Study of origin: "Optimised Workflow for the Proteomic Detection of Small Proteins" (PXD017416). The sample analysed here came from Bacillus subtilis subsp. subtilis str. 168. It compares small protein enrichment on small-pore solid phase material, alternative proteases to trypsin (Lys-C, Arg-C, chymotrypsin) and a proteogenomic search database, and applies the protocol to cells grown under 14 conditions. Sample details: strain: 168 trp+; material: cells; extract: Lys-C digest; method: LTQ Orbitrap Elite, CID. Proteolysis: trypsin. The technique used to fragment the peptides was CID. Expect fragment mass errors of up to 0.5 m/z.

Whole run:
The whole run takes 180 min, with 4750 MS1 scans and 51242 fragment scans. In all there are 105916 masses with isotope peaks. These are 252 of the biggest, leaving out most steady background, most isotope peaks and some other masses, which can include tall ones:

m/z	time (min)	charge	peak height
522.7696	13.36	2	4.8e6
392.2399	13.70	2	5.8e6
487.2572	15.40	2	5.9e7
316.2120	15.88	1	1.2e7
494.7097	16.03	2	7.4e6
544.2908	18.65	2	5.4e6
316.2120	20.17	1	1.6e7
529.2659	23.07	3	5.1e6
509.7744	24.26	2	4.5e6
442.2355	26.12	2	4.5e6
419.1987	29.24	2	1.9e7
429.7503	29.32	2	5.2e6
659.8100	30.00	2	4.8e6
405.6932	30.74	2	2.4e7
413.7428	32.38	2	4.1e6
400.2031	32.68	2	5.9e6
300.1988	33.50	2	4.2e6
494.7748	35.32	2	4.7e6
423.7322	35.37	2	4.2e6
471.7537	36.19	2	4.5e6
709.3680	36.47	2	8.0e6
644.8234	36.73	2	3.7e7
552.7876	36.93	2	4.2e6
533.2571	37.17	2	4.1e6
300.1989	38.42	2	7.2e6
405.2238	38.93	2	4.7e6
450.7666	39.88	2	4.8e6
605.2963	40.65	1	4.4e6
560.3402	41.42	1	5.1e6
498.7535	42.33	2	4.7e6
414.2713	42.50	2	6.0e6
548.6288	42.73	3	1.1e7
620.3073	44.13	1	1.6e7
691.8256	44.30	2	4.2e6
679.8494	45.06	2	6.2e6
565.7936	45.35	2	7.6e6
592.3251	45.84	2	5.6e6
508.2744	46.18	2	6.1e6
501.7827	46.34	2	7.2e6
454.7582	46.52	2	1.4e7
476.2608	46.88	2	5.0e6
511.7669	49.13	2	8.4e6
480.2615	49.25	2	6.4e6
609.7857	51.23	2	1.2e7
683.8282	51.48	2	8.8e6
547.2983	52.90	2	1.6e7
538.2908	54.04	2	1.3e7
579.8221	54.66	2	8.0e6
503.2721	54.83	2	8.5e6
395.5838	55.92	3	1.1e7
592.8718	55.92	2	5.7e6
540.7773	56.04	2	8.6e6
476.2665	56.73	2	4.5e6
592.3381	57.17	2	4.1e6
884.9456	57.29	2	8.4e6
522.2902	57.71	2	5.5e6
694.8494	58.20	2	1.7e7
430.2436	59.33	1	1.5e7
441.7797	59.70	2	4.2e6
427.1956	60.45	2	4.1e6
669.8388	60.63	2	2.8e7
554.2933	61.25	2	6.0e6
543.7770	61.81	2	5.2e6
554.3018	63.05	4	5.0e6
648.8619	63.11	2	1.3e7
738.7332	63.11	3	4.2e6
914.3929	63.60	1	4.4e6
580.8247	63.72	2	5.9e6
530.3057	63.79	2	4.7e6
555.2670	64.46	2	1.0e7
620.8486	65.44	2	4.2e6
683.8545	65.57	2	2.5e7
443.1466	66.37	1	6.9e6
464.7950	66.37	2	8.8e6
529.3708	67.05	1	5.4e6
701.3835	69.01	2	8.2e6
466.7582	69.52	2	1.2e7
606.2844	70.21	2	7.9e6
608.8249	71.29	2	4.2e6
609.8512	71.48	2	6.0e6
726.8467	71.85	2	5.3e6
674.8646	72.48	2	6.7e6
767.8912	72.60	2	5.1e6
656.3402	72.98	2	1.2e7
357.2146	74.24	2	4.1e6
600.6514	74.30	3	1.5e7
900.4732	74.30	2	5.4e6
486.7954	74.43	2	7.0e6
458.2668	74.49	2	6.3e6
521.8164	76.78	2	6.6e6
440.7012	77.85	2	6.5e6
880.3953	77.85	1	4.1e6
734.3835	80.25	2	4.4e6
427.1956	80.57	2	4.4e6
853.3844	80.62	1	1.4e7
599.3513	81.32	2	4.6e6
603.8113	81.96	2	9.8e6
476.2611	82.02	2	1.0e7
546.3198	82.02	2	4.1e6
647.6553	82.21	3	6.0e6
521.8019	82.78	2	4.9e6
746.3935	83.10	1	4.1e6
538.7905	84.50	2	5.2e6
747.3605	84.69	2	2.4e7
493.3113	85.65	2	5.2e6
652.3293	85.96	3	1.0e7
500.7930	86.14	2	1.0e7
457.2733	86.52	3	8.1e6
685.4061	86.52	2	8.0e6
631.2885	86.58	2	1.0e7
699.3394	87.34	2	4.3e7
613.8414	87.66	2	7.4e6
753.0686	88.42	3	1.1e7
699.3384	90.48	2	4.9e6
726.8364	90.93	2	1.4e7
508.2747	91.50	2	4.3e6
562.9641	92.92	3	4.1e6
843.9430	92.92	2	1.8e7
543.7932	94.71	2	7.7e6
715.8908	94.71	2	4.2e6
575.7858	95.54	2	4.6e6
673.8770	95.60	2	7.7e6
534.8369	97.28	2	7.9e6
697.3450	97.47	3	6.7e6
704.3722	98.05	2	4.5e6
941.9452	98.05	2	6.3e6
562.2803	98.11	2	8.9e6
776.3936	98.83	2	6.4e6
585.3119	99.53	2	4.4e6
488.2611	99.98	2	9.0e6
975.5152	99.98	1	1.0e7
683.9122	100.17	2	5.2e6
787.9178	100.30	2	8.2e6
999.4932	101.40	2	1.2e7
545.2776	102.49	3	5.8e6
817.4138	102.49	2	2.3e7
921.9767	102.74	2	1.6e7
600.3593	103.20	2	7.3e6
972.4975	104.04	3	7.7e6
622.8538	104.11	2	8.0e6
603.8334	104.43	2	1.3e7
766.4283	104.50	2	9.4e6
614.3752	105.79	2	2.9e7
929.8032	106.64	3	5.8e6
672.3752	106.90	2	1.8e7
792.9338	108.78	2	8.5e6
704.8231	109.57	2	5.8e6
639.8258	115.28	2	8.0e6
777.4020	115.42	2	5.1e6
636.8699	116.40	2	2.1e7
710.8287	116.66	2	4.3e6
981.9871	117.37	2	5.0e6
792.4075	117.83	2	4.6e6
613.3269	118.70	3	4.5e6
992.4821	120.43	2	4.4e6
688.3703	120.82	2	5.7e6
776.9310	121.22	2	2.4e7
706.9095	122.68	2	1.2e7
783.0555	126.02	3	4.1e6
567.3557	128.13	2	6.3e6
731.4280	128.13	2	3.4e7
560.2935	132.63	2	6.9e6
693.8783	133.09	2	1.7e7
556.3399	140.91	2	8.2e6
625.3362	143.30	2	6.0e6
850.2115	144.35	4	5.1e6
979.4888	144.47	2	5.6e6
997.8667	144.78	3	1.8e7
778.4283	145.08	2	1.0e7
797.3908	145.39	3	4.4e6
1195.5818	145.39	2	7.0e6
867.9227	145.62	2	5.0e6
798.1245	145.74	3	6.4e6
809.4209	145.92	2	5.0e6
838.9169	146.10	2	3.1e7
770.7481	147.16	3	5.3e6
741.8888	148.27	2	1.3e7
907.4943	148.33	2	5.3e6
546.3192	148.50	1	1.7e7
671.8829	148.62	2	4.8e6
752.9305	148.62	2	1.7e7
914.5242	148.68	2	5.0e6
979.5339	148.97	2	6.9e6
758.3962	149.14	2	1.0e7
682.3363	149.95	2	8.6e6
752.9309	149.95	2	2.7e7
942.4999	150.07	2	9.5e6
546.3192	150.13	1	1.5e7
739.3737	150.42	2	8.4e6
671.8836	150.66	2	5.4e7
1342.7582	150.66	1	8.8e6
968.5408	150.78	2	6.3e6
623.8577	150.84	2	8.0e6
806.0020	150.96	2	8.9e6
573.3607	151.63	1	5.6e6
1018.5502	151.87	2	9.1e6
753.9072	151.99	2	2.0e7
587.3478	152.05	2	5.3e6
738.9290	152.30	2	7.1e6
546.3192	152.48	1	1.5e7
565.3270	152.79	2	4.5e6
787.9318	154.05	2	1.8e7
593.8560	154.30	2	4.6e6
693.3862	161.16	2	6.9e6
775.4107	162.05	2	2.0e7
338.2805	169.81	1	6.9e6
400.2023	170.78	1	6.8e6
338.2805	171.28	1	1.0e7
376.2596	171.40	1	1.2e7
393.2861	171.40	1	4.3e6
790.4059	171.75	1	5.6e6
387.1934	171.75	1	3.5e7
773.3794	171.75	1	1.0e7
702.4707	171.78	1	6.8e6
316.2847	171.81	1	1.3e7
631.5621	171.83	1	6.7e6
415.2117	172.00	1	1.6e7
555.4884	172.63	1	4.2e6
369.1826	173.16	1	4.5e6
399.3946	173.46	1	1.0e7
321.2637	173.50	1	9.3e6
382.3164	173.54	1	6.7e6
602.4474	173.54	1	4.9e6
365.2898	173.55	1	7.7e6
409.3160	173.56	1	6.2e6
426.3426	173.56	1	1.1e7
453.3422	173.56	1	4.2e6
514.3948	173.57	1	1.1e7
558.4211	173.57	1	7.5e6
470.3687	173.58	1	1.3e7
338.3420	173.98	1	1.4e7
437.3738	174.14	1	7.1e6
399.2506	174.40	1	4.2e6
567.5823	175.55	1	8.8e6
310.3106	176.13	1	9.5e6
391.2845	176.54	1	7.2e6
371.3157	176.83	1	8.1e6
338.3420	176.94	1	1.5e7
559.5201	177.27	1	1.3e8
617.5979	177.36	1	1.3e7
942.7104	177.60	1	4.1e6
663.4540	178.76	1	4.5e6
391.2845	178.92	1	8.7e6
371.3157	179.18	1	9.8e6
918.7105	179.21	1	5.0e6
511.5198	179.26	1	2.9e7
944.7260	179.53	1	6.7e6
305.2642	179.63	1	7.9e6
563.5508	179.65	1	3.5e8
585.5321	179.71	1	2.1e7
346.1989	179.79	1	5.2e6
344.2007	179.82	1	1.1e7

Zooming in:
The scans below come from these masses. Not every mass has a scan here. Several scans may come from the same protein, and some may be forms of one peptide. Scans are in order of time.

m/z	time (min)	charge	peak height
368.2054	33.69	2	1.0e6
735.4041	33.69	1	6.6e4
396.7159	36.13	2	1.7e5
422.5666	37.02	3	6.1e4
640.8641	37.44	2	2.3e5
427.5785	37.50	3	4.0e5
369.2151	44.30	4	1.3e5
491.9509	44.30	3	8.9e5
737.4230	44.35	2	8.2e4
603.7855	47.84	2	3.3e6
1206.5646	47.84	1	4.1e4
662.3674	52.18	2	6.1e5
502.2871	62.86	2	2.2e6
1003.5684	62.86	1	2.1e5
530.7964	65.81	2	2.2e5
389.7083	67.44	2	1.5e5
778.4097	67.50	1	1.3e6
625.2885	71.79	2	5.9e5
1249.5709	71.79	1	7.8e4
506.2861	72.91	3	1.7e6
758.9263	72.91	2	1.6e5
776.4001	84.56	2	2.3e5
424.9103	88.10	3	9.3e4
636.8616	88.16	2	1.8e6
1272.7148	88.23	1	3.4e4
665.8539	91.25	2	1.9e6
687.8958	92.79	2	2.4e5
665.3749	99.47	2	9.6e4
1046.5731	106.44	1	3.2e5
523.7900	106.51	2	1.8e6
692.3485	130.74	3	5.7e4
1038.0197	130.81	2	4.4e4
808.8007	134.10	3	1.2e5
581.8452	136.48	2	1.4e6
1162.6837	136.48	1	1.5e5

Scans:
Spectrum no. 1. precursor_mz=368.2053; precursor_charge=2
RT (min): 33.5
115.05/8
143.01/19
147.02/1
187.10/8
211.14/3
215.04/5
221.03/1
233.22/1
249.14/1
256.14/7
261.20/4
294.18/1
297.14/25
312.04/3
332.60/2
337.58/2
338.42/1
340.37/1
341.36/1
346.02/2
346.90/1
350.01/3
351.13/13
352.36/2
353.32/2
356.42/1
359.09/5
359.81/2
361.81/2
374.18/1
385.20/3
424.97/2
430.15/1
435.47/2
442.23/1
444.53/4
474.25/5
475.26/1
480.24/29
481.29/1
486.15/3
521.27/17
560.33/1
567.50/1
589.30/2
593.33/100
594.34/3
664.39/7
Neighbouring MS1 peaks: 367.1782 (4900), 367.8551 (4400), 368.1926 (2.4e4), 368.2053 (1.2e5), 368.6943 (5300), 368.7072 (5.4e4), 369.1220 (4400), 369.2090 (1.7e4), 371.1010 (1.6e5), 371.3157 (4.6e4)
Fragment matches:
y3	351.13
y4	480.24
y5	593.33
y5^2+	297.14
y6	664.39
y6^2+	332.60
b2	143.01
b3	256.14
b4	385.20
a2	115.05
p-18^2+	359.09
y4 13C	481.29
y5 13C	594.34
Candidate: AAIEGFK
Confidence: 99%
Next best: none in contention

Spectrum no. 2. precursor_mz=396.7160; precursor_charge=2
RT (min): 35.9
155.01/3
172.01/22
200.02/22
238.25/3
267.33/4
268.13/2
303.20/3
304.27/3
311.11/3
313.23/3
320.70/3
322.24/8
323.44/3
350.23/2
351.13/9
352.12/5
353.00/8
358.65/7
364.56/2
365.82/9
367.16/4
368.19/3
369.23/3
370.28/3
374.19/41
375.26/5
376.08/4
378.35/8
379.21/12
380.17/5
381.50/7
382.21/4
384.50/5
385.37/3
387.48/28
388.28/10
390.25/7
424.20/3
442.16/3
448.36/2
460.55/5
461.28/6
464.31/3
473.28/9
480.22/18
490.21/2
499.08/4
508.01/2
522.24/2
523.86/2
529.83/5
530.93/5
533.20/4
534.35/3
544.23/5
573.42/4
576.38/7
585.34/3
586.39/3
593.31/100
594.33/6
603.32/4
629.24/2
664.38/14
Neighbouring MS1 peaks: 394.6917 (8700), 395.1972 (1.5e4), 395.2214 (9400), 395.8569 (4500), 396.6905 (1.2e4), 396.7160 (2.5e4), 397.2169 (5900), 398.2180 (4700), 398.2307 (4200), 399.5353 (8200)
Against scan 1, the neutral mass is about 57.02 Da heavier. Recurring here: scan 1's y3, y4, y5 and y6. Moved by the same mass: scan 1's b2 to 200.02, b3 to 313.23, b4 to 442.16.
Fragment matches:
y3	351.13
y4	480.22
y5	593.31
y6	664.38
b2	200.02
b3	313.23
b4	442.16
b4-18	424.20
a2	172.01
p-18^2+	387.48
y5 13C	594.33
Candidate: [Carbamidomethyl]-AAIEGFK
Confidence: 80%
Next best: none in contention

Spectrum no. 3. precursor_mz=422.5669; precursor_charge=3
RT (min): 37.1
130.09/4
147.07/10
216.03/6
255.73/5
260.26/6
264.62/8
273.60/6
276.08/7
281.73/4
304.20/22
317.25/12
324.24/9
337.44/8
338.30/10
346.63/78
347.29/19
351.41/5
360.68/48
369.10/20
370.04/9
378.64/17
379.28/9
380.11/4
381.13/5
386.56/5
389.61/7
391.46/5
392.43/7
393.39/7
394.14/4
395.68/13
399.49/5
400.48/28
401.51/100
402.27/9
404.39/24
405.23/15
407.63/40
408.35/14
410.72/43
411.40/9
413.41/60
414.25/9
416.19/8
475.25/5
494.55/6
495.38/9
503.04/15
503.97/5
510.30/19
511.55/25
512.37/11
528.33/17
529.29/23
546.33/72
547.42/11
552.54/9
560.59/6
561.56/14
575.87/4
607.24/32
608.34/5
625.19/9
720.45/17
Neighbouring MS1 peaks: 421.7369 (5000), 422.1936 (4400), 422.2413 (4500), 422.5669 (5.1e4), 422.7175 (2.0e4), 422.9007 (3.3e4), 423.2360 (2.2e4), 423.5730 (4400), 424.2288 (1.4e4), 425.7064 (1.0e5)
Fragment matches:
y1	147.07
y2	260.26
y3	317.25
y5	546.33
y5^2+	273.60
y7^2+	378.64
y10^2+	561.56
b3	381.13
b4	510.30
b4^2+	255.73
b5	607.24
b5^2+	304.20
b6	720.45
b6^2+	360.68
b8^2+	475.25
y1-17	130.09
y5-18	528.33
y5-17	529.29
y5 13C	547.42
b5 13C	608.34
Candidate: [Carbamidomethyl]-SVHEPLQTGIK
Confidence: 85%
Next best: none in contention

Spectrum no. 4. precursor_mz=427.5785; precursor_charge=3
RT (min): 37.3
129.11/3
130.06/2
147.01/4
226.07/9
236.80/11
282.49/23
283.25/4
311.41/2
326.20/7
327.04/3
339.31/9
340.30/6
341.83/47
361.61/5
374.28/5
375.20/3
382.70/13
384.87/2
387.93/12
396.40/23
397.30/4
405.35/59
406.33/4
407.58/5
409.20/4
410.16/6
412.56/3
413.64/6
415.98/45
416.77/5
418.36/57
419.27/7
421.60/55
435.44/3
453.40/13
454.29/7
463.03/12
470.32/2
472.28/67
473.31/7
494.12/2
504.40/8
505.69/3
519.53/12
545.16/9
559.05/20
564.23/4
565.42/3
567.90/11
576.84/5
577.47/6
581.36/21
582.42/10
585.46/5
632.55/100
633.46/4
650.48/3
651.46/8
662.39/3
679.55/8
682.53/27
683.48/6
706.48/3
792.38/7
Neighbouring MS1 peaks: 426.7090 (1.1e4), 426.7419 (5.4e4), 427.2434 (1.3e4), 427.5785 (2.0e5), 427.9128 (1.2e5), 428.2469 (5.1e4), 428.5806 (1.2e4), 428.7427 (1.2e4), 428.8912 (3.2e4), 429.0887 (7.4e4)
Fragment matches:
y1	147.01
y4	472.28
y4^2+	236.80
y5	585.46
y6	682.53
y6^2+	341.83
y8^2+	463.03
y9^2+	519.53
y10^2+	576.84
b7^2+	405.35
y1-18	129.11
b2-18	226.07
b3-18	339.31
b5-18	581.36
b7-18^2+	396.40
b10-18^2+	559.05
b10^2+ or y10-18^2+	567.90
p-18^3+	421.60
y4 13C	473.31
b5-18 13C	582.42
y6 13C	683.48
Candidate: QDLNKPLPVEK
Confidence: 99%
Next best: none in contention

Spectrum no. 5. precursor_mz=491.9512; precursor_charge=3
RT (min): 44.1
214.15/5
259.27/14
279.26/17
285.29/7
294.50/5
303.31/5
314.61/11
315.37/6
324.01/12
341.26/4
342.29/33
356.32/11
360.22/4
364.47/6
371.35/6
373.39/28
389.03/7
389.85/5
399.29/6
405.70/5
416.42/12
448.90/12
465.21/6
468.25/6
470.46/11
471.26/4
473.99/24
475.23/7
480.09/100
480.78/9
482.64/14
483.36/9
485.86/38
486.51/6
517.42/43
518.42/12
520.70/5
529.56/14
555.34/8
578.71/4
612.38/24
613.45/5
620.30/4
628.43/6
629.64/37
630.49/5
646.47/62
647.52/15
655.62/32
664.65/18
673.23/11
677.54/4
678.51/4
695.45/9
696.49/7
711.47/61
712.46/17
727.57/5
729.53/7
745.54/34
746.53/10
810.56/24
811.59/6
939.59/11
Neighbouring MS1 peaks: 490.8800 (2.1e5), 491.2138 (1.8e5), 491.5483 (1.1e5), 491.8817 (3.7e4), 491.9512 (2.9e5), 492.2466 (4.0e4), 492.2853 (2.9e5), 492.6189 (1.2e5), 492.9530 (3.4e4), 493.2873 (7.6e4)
Fragment matches:
y2	303.31
y3	416.42
y4	517.42
y4^2+	259.27
y5	646.47
y5^2+	324.01
y6	745.54
y6^2+	373.39
y9^2+	529.56
y11^2+	629.64
y12^2+	673.23
b7	729.53
b12^2+	664.65
y2-18	285.29
y5-18	628.43
b5-18	555.34
b6-18	612.38
b7-18	711.47
b7-18^2+	356.32
b8-18	810.56
b9-18	939.59
b9-18^2+	470.46
b12-18^2+	655.62
y4 13C	518.42
b6-18 13C	613.45
y5 13C	647.52
b7-18 13C	712.46
y6 13C	746.53
b8-18 13C	811.59
Candidate: ESTVRGVVETLRK
Confidence: 99%
Next best: none in contention

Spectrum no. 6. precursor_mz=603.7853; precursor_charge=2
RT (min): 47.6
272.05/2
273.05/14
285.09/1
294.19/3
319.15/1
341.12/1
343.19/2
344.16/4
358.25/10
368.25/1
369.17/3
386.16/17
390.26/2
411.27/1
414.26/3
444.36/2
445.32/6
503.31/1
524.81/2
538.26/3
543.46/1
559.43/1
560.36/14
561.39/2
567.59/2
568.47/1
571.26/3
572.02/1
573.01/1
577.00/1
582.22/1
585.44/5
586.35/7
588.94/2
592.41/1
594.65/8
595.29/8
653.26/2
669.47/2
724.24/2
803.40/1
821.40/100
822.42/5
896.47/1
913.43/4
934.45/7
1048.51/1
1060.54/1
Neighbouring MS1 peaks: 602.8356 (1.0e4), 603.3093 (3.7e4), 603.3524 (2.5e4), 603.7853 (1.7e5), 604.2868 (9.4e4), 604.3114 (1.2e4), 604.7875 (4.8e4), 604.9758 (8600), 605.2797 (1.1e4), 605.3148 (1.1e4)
Fragment matches:
y2	294.19
y4	538.26
y6	724.24
y7	821.40
y8	934.45
b3	273.05
b4	386.16
b9	913.43
b4-17	369.17
a4	358.25
p-18^2+	594.65
y7 13C	822.42
Candidate: TGNLPADEDFK
Confidence: 99%
Next best: none in contention

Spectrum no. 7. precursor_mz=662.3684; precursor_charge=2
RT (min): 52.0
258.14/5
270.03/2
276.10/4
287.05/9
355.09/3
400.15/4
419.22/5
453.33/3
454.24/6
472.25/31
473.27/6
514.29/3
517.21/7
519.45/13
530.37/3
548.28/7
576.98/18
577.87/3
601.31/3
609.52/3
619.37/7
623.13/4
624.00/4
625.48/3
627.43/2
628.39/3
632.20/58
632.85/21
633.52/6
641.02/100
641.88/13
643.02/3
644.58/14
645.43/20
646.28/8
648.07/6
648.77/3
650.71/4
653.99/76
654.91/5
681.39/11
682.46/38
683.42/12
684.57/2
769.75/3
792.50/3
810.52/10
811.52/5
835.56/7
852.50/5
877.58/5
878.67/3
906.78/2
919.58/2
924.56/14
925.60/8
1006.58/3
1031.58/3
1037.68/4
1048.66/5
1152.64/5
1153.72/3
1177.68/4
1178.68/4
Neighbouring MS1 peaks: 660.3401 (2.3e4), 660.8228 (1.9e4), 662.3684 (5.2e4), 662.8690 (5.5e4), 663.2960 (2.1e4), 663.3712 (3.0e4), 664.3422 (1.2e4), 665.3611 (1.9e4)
Against scan 4, the neutral mass is about 43.01 Da heavier. Recurring here: scan 4's y4, y6, y9^2+ and y10^2+.
Fragment matches:
y2	276.10
y4	472.25
y6	682.46
y7	810.52
y8	924.56
y9	1037.68
y9^2+	519.45
y10	1152.64
y10^2+	576.98
b2	287.05
b3	400.15
b4	514.29
b7	852.50
b9	1048.66
b10	1177.68
y2-18	258.14
y7-18	792.50
b2-17	270.03
b9-17	1031.58
y4 13C	473.27
y6 13C	683.42
y7 13C	811.52
y8 13C	925.60
y10 13C	1153.72
Candidate: [Carbamyl]-QDLNKPLPVEK
Confidence: 90%
Next best: none in contention

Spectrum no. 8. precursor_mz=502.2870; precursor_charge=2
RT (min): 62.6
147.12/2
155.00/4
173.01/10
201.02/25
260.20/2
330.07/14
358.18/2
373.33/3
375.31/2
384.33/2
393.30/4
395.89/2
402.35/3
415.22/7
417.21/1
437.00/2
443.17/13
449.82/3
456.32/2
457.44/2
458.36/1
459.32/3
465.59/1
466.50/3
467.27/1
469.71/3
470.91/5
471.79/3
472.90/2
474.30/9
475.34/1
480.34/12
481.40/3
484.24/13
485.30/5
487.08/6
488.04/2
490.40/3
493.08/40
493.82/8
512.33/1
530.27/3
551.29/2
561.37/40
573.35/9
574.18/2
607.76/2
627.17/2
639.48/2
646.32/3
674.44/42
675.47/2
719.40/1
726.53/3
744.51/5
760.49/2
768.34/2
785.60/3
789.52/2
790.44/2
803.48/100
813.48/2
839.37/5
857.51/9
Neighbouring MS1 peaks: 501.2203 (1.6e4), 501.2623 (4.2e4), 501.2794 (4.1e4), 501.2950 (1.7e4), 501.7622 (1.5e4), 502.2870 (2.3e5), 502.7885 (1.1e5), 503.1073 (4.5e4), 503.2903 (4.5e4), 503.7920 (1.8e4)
Fragment matches:
y1	147.12
y2	260.20
y3	373.33
y4	474.30
y5	561.37
y6	674.44
y7	803.48
y7^2+	402.35
b2	201.02
b3	330.07
b4	443.17
b5	530.27
b7	744.51
b8	857.51
b8-18	839.37
a2	173.01
a4	415.22
p-18^2+	493.08
y4 13C	475.34
y6 13C	675.47
Candidate: AEEISTLIK
Confidence: 99%
Next best: none in contention

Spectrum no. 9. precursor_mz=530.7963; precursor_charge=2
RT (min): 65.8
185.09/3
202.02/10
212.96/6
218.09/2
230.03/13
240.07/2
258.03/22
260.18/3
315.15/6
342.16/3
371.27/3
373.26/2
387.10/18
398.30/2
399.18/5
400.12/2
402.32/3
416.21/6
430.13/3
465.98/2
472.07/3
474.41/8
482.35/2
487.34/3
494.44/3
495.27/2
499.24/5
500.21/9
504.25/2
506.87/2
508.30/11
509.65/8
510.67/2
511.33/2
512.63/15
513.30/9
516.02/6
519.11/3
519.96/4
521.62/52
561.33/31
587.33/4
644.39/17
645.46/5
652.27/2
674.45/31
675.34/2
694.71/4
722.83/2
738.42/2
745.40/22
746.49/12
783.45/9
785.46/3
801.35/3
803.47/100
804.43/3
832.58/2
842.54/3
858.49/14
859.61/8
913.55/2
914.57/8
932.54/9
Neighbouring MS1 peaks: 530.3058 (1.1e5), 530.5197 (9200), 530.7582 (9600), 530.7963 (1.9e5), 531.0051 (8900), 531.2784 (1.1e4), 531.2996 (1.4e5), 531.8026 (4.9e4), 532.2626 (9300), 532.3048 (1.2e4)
Relative to scan 8, the neutral mass is about 57.02 Da heavier. The peaks in common include scan 8's y2, y3, y4, y5, y6, y7 and y7^2+. Moved by the same mass: that scan's b2 to 258.03, b3 to 387.10, b4 to 500.21, b5 to 587.33, b7 to 801.35.
Fragment matches:
y2	260.18
y3	373.26
y4	474.41
y5	561.33
y6	674.45
y7	803.47
y7^2+	402.32
y8	932.54
b2	258.03
b3	387.10
b4	500.21
b5	587.33
b7	801.35
y7-18	785.46
b2-18	240.07
b7-18	783.45
a2	230.03
p-18^2+	521.62
y6 13C	675.34
y7 13C	804.43
Candidate: [Carbamidomethyl]-AEEISTLIK
Confidence: 55%
Next best: AE[Carbamidomethyl]EISTLIK (10%)

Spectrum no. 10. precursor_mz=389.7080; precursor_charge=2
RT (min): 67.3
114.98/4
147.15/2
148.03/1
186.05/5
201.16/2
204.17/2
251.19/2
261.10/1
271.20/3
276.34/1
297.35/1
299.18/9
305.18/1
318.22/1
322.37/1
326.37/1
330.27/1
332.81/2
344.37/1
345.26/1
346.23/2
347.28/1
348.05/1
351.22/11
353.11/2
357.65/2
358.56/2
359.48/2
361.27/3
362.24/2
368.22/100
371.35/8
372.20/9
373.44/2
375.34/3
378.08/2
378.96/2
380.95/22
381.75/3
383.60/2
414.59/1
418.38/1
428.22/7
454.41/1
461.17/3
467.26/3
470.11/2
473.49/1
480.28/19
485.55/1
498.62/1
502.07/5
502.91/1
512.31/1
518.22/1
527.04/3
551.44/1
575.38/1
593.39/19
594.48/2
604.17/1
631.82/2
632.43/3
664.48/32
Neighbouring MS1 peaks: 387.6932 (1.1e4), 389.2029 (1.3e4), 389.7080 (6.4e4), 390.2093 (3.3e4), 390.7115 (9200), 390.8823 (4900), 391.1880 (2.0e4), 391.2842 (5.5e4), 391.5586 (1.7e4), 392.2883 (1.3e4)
Compared with scan 1, the neutral mass is about 43.01 Da heavier. Recurring here: that scan's y3, y4, y5 and y6. Moved by the same mass: that scan's b2 to 186.05, b3 to 299.18, b4 to 428.22.
Fragment matches:
y3	351.22
y4	480.28
y5	593.39
y6	664.48
b1	114.98
b2	186.05
b3	299.18
b4	428.22
b6	632.43
b5-18	467.26
a3	271.20
p-18^2+	380.95
y5 13C	594.48
Candidate: [Carbamyl]-AAIEGFK
Confidence: 85%
Next best: none in contention

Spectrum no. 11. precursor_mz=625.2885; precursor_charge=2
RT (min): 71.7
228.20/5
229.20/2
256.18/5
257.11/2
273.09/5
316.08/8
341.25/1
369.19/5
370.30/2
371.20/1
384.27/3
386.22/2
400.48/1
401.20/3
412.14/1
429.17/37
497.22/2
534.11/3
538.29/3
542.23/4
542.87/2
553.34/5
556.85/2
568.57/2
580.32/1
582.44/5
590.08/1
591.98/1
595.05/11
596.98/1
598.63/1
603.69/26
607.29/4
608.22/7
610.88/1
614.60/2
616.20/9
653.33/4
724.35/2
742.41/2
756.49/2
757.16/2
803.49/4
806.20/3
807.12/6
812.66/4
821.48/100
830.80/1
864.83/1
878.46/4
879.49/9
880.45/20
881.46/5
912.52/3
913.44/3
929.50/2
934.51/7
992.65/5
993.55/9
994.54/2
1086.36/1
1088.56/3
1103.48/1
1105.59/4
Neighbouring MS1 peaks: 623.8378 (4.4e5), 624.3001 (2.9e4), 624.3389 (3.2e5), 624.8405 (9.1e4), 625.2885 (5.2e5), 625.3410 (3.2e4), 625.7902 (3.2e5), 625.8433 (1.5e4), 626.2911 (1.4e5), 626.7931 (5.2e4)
Relative to scan 6, this peptide measures about 43.01 Da heavier. Shared peaks include that scan's y4, y7 and y8. Shifted by that mass: scan 6's b3 to 316.08, b4 to 429.17.
Fragment matches:
y4	538.29
y5	653.33
y7	821.48
y8	934.51
y10	1105.59
y10^2+	553.34
b3	316.08
b4	429.17
b10	1103.48
y7-18	803.49
y10-17	1088.56
a4	401.20
p-18^2+	616.20
Candidate: [Carbamyl]-TGNLPADEDFK
Confidence: 90%
Next best: none in contention

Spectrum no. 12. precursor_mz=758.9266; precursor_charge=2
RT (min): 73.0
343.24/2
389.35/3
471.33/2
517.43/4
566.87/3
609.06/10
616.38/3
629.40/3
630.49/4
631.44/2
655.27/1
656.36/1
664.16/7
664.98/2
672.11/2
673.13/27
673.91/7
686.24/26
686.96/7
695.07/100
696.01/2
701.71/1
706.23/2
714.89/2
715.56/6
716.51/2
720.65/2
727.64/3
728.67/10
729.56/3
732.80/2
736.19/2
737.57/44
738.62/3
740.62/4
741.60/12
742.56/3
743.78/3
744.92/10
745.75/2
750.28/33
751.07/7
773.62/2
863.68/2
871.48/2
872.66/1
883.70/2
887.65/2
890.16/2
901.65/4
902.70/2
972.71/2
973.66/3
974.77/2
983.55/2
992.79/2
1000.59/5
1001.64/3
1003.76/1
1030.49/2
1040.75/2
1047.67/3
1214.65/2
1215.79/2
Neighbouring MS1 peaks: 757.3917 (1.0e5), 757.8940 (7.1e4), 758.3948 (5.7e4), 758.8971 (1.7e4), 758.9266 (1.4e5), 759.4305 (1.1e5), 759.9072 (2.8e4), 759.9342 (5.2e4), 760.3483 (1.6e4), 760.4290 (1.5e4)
Against scan 5, the neutral mass is about 43.01 Da heavier. Recurring here: scan 5's y4 and y12^2+. Moved by the same mass, divided by the ion's charge: scan 5's b12^2+ to 686.24.
Fragment matches:
y4	517.43
y8	901.65
y12^2+	673.13
b5	616.38
b9	1000.59
b12^2+	686.24
y6-18	727.64
y6-17	728.67
p-18^2+	750.28
y6-17 13C	729.56
y8 13C	902.70
b9 13C	1001.64
Candidate: [Carbamyl]-ESTVRGVVETLRK
Confidence: 85%
Next best: none in contention

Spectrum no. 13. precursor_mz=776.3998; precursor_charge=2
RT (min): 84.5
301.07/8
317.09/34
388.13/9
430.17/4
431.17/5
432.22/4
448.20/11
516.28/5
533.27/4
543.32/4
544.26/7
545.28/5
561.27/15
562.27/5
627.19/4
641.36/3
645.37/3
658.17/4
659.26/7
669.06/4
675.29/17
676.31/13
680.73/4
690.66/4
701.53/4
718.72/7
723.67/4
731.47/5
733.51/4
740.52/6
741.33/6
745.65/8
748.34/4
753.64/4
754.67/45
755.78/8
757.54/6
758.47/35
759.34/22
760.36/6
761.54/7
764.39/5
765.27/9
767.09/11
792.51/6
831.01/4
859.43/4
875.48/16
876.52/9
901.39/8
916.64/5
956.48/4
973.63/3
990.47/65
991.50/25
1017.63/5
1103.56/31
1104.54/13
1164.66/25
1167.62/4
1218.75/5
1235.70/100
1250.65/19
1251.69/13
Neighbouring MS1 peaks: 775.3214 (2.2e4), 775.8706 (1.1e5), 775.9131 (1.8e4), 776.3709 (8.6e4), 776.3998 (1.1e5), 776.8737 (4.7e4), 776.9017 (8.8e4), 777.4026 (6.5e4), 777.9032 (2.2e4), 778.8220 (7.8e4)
Fragment matches:
y3	317.09
y4	388.13
y7	792.51
y10	1167.62
b8	916.64
b9	1017.63
b10	1164.66
b11	1235.70
b11-17	1218.75
a6	561.27
Candidate: AAIEGFK[Carbamyl]RTFAPSN
Confidence: 60%
Next best: [Carbamyl]-AAIEGFKRTFAPSN (30%)

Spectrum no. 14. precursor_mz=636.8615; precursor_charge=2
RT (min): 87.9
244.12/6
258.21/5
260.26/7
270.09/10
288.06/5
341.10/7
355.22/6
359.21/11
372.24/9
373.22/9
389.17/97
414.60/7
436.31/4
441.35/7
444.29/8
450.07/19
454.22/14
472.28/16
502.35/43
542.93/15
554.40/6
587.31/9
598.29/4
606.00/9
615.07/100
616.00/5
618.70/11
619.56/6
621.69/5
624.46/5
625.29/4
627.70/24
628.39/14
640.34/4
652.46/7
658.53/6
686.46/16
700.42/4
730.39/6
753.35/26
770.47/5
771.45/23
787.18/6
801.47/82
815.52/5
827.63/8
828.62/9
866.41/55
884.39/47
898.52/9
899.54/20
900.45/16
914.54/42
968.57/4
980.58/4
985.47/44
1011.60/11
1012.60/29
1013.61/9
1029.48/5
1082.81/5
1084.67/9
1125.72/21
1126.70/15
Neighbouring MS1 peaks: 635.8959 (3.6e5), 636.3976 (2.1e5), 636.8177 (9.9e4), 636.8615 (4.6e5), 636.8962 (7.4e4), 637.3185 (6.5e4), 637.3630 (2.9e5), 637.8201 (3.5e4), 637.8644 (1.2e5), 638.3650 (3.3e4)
Fragment matches:
y3	389.17
y4	502.35
y6	686.46
y7	801.47
y8	914.54
y9	985.47
y10	1084.67
y10^2+	542.93
b3	288.06
b4	359.21
b5	472.28
b6	587.31
b8	771.45
b9	884.39
y2-17	258.21
y3-17	372.24
y5-17	598.29
y9-17	968.57
b3-18	270.09
b4-18	341.10
b5-18	454.22
b7-18	640.34
b8-18	753.35
b10-18	980.58
a3	260.26
a5	444.29
p-18^2+	627.70
Candidate: TSVAIDAILNQK
Confidence: 99%
Next best: none in contention

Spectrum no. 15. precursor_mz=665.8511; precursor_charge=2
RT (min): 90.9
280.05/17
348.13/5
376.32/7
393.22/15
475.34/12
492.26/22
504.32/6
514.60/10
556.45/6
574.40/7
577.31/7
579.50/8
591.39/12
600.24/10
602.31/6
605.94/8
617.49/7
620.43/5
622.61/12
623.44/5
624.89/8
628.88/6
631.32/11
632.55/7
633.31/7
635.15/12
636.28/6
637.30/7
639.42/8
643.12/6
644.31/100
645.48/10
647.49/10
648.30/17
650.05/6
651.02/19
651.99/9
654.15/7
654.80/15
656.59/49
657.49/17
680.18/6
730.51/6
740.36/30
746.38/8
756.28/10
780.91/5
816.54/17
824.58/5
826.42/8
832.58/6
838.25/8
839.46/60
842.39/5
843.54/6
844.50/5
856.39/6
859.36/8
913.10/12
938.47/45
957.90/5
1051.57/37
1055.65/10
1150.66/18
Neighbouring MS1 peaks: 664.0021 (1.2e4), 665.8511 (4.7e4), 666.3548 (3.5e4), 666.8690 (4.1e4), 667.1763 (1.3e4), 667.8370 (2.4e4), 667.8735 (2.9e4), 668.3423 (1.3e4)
Fragment matches:
y5	577.31
y6	740.36
y7	839.46
y8	938.47
y9	1051.57
y10	1150.66
b2	280.05
b3	393.22
b4	492.26
b5	591.39
p-18^2+	656.59
Candidate: [Carbamyl]-HVLVVYDDLSK
Confidence: 85%
Next best: none in contention

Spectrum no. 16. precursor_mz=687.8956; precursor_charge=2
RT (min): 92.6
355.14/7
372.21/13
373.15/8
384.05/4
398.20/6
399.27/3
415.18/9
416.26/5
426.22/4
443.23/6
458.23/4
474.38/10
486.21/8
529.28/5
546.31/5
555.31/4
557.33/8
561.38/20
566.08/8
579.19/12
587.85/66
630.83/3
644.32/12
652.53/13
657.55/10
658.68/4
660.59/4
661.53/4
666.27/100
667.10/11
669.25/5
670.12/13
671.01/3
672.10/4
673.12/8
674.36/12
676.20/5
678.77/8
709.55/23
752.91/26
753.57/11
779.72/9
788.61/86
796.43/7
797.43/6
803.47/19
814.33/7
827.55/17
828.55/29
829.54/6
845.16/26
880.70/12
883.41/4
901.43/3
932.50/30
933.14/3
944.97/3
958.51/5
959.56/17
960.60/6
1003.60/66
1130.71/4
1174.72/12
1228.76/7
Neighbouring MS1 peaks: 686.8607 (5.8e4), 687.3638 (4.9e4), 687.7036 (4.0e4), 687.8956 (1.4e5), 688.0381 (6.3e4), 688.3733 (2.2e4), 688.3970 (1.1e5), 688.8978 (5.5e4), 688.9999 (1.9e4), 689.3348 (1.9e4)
Fragment matches: no assignments
Candidate: none found

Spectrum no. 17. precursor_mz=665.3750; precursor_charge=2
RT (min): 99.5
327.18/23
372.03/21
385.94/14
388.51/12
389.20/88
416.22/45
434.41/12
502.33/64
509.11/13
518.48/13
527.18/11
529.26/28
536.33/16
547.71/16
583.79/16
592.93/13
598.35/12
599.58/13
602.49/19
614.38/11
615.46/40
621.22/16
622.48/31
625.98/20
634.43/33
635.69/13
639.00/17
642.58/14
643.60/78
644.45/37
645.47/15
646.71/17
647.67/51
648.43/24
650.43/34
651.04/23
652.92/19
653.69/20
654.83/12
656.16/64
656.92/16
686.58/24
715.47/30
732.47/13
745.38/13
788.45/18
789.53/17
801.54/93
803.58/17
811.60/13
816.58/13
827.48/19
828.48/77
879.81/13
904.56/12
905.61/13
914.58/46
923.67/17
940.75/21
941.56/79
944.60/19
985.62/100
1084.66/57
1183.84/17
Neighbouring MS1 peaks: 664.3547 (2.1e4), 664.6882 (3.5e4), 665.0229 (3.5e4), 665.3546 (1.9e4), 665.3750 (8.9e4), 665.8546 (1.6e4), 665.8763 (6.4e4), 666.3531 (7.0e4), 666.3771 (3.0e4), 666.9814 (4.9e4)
Relative to scan 14, the neutral mass is about 57.03 Da heavier. Shared peaks include scan 14's y3, y4, y6, y7, y8, y9 and y10. Moved by the same mass: scan 14's b4 to 416.22, b5 to 529.26, b8 to 828.48, b9 to 941.56.
Fragment matches:
y3	389.20
y4	502.33
y5	615.46
y6	686.58
y7	801.54
y8	914.58
y9	985.62
y10	1084.66
b4	416.22
b5	529.26
b7	715.47
b8	828.48
b9	941.56
y5-17	598.35
b3-18	327.18
p-18^2+	656.16
Candidate: [Carbamidomethyl]-TSVAIDAILNQK
Confidence: 70%
Next best: none in contention

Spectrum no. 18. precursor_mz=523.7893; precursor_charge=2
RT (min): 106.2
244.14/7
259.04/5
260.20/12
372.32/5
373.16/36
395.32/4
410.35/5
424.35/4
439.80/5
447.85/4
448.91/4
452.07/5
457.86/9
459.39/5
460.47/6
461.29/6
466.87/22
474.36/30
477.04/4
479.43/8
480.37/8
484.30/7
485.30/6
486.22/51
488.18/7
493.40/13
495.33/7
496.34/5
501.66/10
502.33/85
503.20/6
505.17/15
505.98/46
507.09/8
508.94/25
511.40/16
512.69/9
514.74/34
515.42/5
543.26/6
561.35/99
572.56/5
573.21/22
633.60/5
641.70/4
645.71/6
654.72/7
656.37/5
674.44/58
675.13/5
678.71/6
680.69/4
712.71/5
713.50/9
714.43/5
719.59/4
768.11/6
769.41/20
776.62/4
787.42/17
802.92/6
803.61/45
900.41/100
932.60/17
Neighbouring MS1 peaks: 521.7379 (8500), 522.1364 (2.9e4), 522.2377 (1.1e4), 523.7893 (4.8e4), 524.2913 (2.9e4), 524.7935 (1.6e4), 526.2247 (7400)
Compared with scan 8, the neutral mass is about 43.00 Da heavier. The peaks in common include that scan's y2, y4, y5, y6 and y7. Shifted by that mass: scan 8's b2 to 244.14, b3 to 373.16, b4 to 486.22, b5 to 573.21, b7 to 787.42.
Fragment matches:
y2	260.20
y4	474.36
y5	561.35
y6	674.44
y7	803.61
y8	932.60
y8^2+	466.87
b2	244.14
b3	373.16
b4	486.22
b5	573.21
b7	787.42
b8	900.41
y5-18	543.26
y8-18^2+	457.86
b7-18	769.41
p-18^2+	514.74
Candidate: [Carbamyl]-AEEISTLIK
Confidence: 90%
Next best: none in contention

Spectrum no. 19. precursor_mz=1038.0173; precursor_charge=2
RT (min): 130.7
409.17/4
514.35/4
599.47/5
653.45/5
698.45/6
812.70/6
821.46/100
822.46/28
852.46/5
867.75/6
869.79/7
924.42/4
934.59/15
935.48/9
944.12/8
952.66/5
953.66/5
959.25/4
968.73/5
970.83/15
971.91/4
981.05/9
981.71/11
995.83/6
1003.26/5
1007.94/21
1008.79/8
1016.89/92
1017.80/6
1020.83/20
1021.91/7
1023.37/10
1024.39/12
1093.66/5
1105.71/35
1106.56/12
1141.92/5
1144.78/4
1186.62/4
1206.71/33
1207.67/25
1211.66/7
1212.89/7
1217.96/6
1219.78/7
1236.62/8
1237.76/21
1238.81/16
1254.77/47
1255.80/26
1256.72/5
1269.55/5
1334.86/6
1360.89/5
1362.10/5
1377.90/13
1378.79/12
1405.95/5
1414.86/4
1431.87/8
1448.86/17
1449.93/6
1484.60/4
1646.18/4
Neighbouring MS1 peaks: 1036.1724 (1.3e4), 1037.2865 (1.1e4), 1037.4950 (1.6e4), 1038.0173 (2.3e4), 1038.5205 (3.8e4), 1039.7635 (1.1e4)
Compared with scan 11, the neutral mass is about 825.46 Da heavier. Shared peaks include scan 11's y5, y7, y8 and y10. Moved by the same mass: scan 11's b4 to 1254.77 (b12 here).
Fragment matches:
y5	653.45
y7	821.46
y8	934.59
y10	1105.71
y11	1206.71
y12	1377.90
y13	1448.86
y16^2+	867.75
b5	514.35
b7	698.45
b9	970.83
b12	1254.77
y13-17	1431.87
b8-17	852.46
b9-18	952.66
b9-17	953.66
b12-17	1237.76
b13-17	1334.86
b14-17	1405.95
a6	599.47
y7 13C	822.46
y8 13C	935.48
b9 13C	971.91
y10 13C	1106.56
y11 13C	1207.67
b12-17 13C	1238.81
b12 13C	1255.80
y12 13C	1378.79
y13 13C	1449.93
Candidate: DLLDGIAK[Carbamyl]TGNLPADEDFK
Confidence: 90%
Next best: none in contention

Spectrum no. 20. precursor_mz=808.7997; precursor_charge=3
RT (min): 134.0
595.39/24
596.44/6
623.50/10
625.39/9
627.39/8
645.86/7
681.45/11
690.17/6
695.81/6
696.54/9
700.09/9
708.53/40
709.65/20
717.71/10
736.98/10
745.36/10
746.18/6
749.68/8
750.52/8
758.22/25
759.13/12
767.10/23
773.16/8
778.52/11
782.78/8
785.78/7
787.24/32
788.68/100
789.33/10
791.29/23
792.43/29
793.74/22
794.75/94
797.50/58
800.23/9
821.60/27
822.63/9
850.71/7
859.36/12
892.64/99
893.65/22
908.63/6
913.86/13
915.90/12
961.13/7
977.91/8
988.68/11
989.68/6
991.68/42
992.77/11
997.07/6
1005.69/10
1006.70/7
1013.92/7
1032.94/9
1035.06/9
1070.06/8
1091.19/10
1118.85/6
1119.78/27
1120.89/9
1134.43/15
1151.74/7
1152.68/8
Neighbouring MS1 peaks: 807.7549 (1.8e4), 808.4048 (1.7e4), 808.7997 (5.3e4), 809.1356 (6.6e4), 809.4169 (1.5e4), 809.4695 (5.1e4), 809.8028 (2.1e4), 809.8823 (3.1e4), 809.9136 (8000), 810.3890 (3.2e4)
Fragment matches:
y5	595.39
y6	708.53
y7	821.60
y8	892.64
y9	991.68
y10	1119.78
y16^2+	913.86
y17^2+	977.91
y19^2+	1091.19
b6	696.54
b9	1005.69
b12^2+	717.71
b13^2+	767.10
b16^2+	915.90
b17^2+	997.07
b18^2+	1032.94
y5 13C	596.44
y6 13C	709.65
y7 13C	822.63
y8 13C	893.65
y9 13C	992.77
b9 13C	1006.70
y10 13C	1120.89
Candidate: QDLNKPLPVEK[Carbamyl]QVAILYALTK
Confidence: 90%
Next best: none in contention

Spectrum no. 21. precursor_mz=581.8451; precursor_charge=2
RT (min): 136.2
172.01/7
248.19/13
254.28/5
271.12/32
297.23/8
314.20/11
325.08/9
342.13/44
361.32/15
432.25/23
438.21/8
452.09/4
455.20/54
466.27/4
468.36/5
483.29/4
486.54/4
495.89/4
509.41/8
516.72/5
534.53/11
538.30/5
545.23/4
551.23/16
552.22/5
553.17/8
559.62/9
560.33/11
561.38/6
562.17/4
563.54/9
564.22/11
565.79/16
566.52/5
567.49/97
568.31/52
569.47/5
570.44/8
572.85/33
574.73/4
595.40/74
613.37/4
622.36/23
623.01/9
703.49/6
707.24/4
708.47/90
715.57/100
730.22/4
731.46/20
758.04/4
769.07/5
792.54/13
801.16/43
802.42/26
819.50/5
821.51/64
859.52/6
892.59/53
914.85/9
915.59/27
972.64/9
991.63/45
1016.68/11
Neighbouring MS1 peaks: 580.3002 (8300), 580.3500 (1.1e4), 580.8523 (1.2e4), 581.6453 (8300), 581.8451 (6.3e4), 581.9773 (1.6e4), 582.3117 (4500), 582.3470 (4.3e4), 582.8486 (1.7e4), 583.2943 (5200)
Against scan 20, this peptide measures about 1261.70 Da lighter. Shared peaks include scan 20's y5, y6, y7, y8 and y9.
Fragment matches:
y2	248.19
y3	361.32
y4	432.25
y5	595.40
y6	708.47
y7	821.51
y8	892.59
y9	991.63
b1	172.01
b2	271.12
b3	342.13
b4	455.20
b6	731.46
b7	802.42
b8	915.59
b9	1016.68
b3-17	325.08
b4-17	438.21
b5-17	551.23
a3	314.20
a6	703.49
p-18^2+	572.85
b5-17 13C	552.22
Candidate: [Carbamyl]-QVAILYALTK
Confidence: 90%
Next best: none in contention

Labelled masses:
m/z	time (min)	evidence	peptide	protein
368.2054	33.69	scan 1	AAIEGFK	atpA
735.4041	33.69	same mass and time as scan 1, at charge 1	AAIEGFK	atpA
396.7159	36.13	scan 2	[Carbamidomethyl]-AAIEGFK (uncertain)	atpA, if the peptide is right
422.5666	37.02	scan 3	[Carbamidomethyl]-SVHEPLQTGIK	atpA
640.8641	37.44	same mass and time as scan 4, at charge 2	QDLNKPLPVEK	atpA
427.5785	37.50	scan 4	QDLNKPLPVEK	atpA
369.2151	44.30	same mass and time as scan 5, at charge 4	ESTVRGVVETLRK	atpA
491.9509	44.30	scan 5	ESTVRGVVETLRK	atpA
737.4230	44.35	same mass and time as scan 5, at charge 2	ESTVRGVVETLRK	atpA
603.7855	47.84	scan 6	TGNLPADEDFK	atpA
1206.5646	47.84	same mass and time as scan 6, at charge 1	TGNLPADEDFK	atpA
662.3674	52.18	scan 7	[Carbamyl]-QDLNKPLPVEK	atpA
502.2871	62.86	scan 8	AEEISTLIK	atpA
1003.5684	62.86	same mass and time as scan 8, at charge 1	AEEISTLIK	atpA
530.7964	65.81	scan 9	[Carbamidomethyl]-AEEISTLIK (uncertain)	atpA, if the peptide is right
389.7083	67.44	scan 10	[Carbamyl]-AAIEGFK	atpA
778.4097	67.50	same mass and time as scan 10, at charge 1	[Carbamyl]-AAIEGFK	atpA
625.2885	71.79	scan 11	[Carbamyl]-TGNLPADEDFK	atpA
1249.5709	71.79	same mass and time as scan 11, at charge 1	[Carbamyl]-TGNLPADEDFK	atpA
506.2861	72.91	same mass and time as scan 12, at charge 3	[Carbamyl]-ESTVRGVVETLRK	atpA
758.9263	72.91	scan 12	[Carbamyl]-ESTVRGVVETLRK	atpA
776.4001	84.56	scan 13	AAIEGFK[Carbamyl]RTFAPSN (site uncertain)	atpA
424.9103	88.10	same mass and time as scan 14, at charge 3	TSVAIDAILNQK	atpA
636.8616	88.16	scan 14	TSVAIDAILNQK	atpA
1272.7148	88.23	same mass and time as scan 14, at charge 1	TSVAIDAILNQK	atpA
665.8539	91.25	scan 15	[Carbamyl]-HVLVVYDDLSK	atpA
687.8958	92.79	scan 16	no label	-
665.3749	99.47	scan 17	[Carbamidomethyl]-TSVAIDAILNQK (uncertain)	atpA, if the peptide is right
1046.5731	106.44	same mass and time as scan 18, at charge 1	[Carbamyl]-AEEISTLIK	atpA
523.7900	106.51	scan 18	[Carbamyl]-AEEISTLIK	atpA
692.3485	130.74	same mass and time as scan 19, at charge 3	DLLDGIAK[Carbamyl]TGNLPADEDFK	atpA
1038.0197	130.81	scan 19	DLLDGIAK[Carbamyl]TGNLPADEDFK	atpA
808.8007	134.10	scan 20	QDLNKPLPVEK[Carbamyl]QVAILYALTK	atpA
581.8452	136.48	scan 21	[Carbamyl]-QVAILYALTK	atpA
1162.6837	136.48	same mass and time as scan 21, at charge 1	[Carbamyl]-QVAILYALTK	atpA

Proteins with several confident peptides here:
- Scans 1, 3, 4, 5, 6, 7, 8, 10, 11, 12, 13, 14, 15, 18, 19, 20 and 21: 12 peptides of ATP synthase subunit alpha (atpA, P37808). These scans cover residues 5-13, 141-151, 176-187, 202-214, 255-265, 422-442 and 470-502 of its 502 residues. Scans 2, 9 and 17 may belong here too.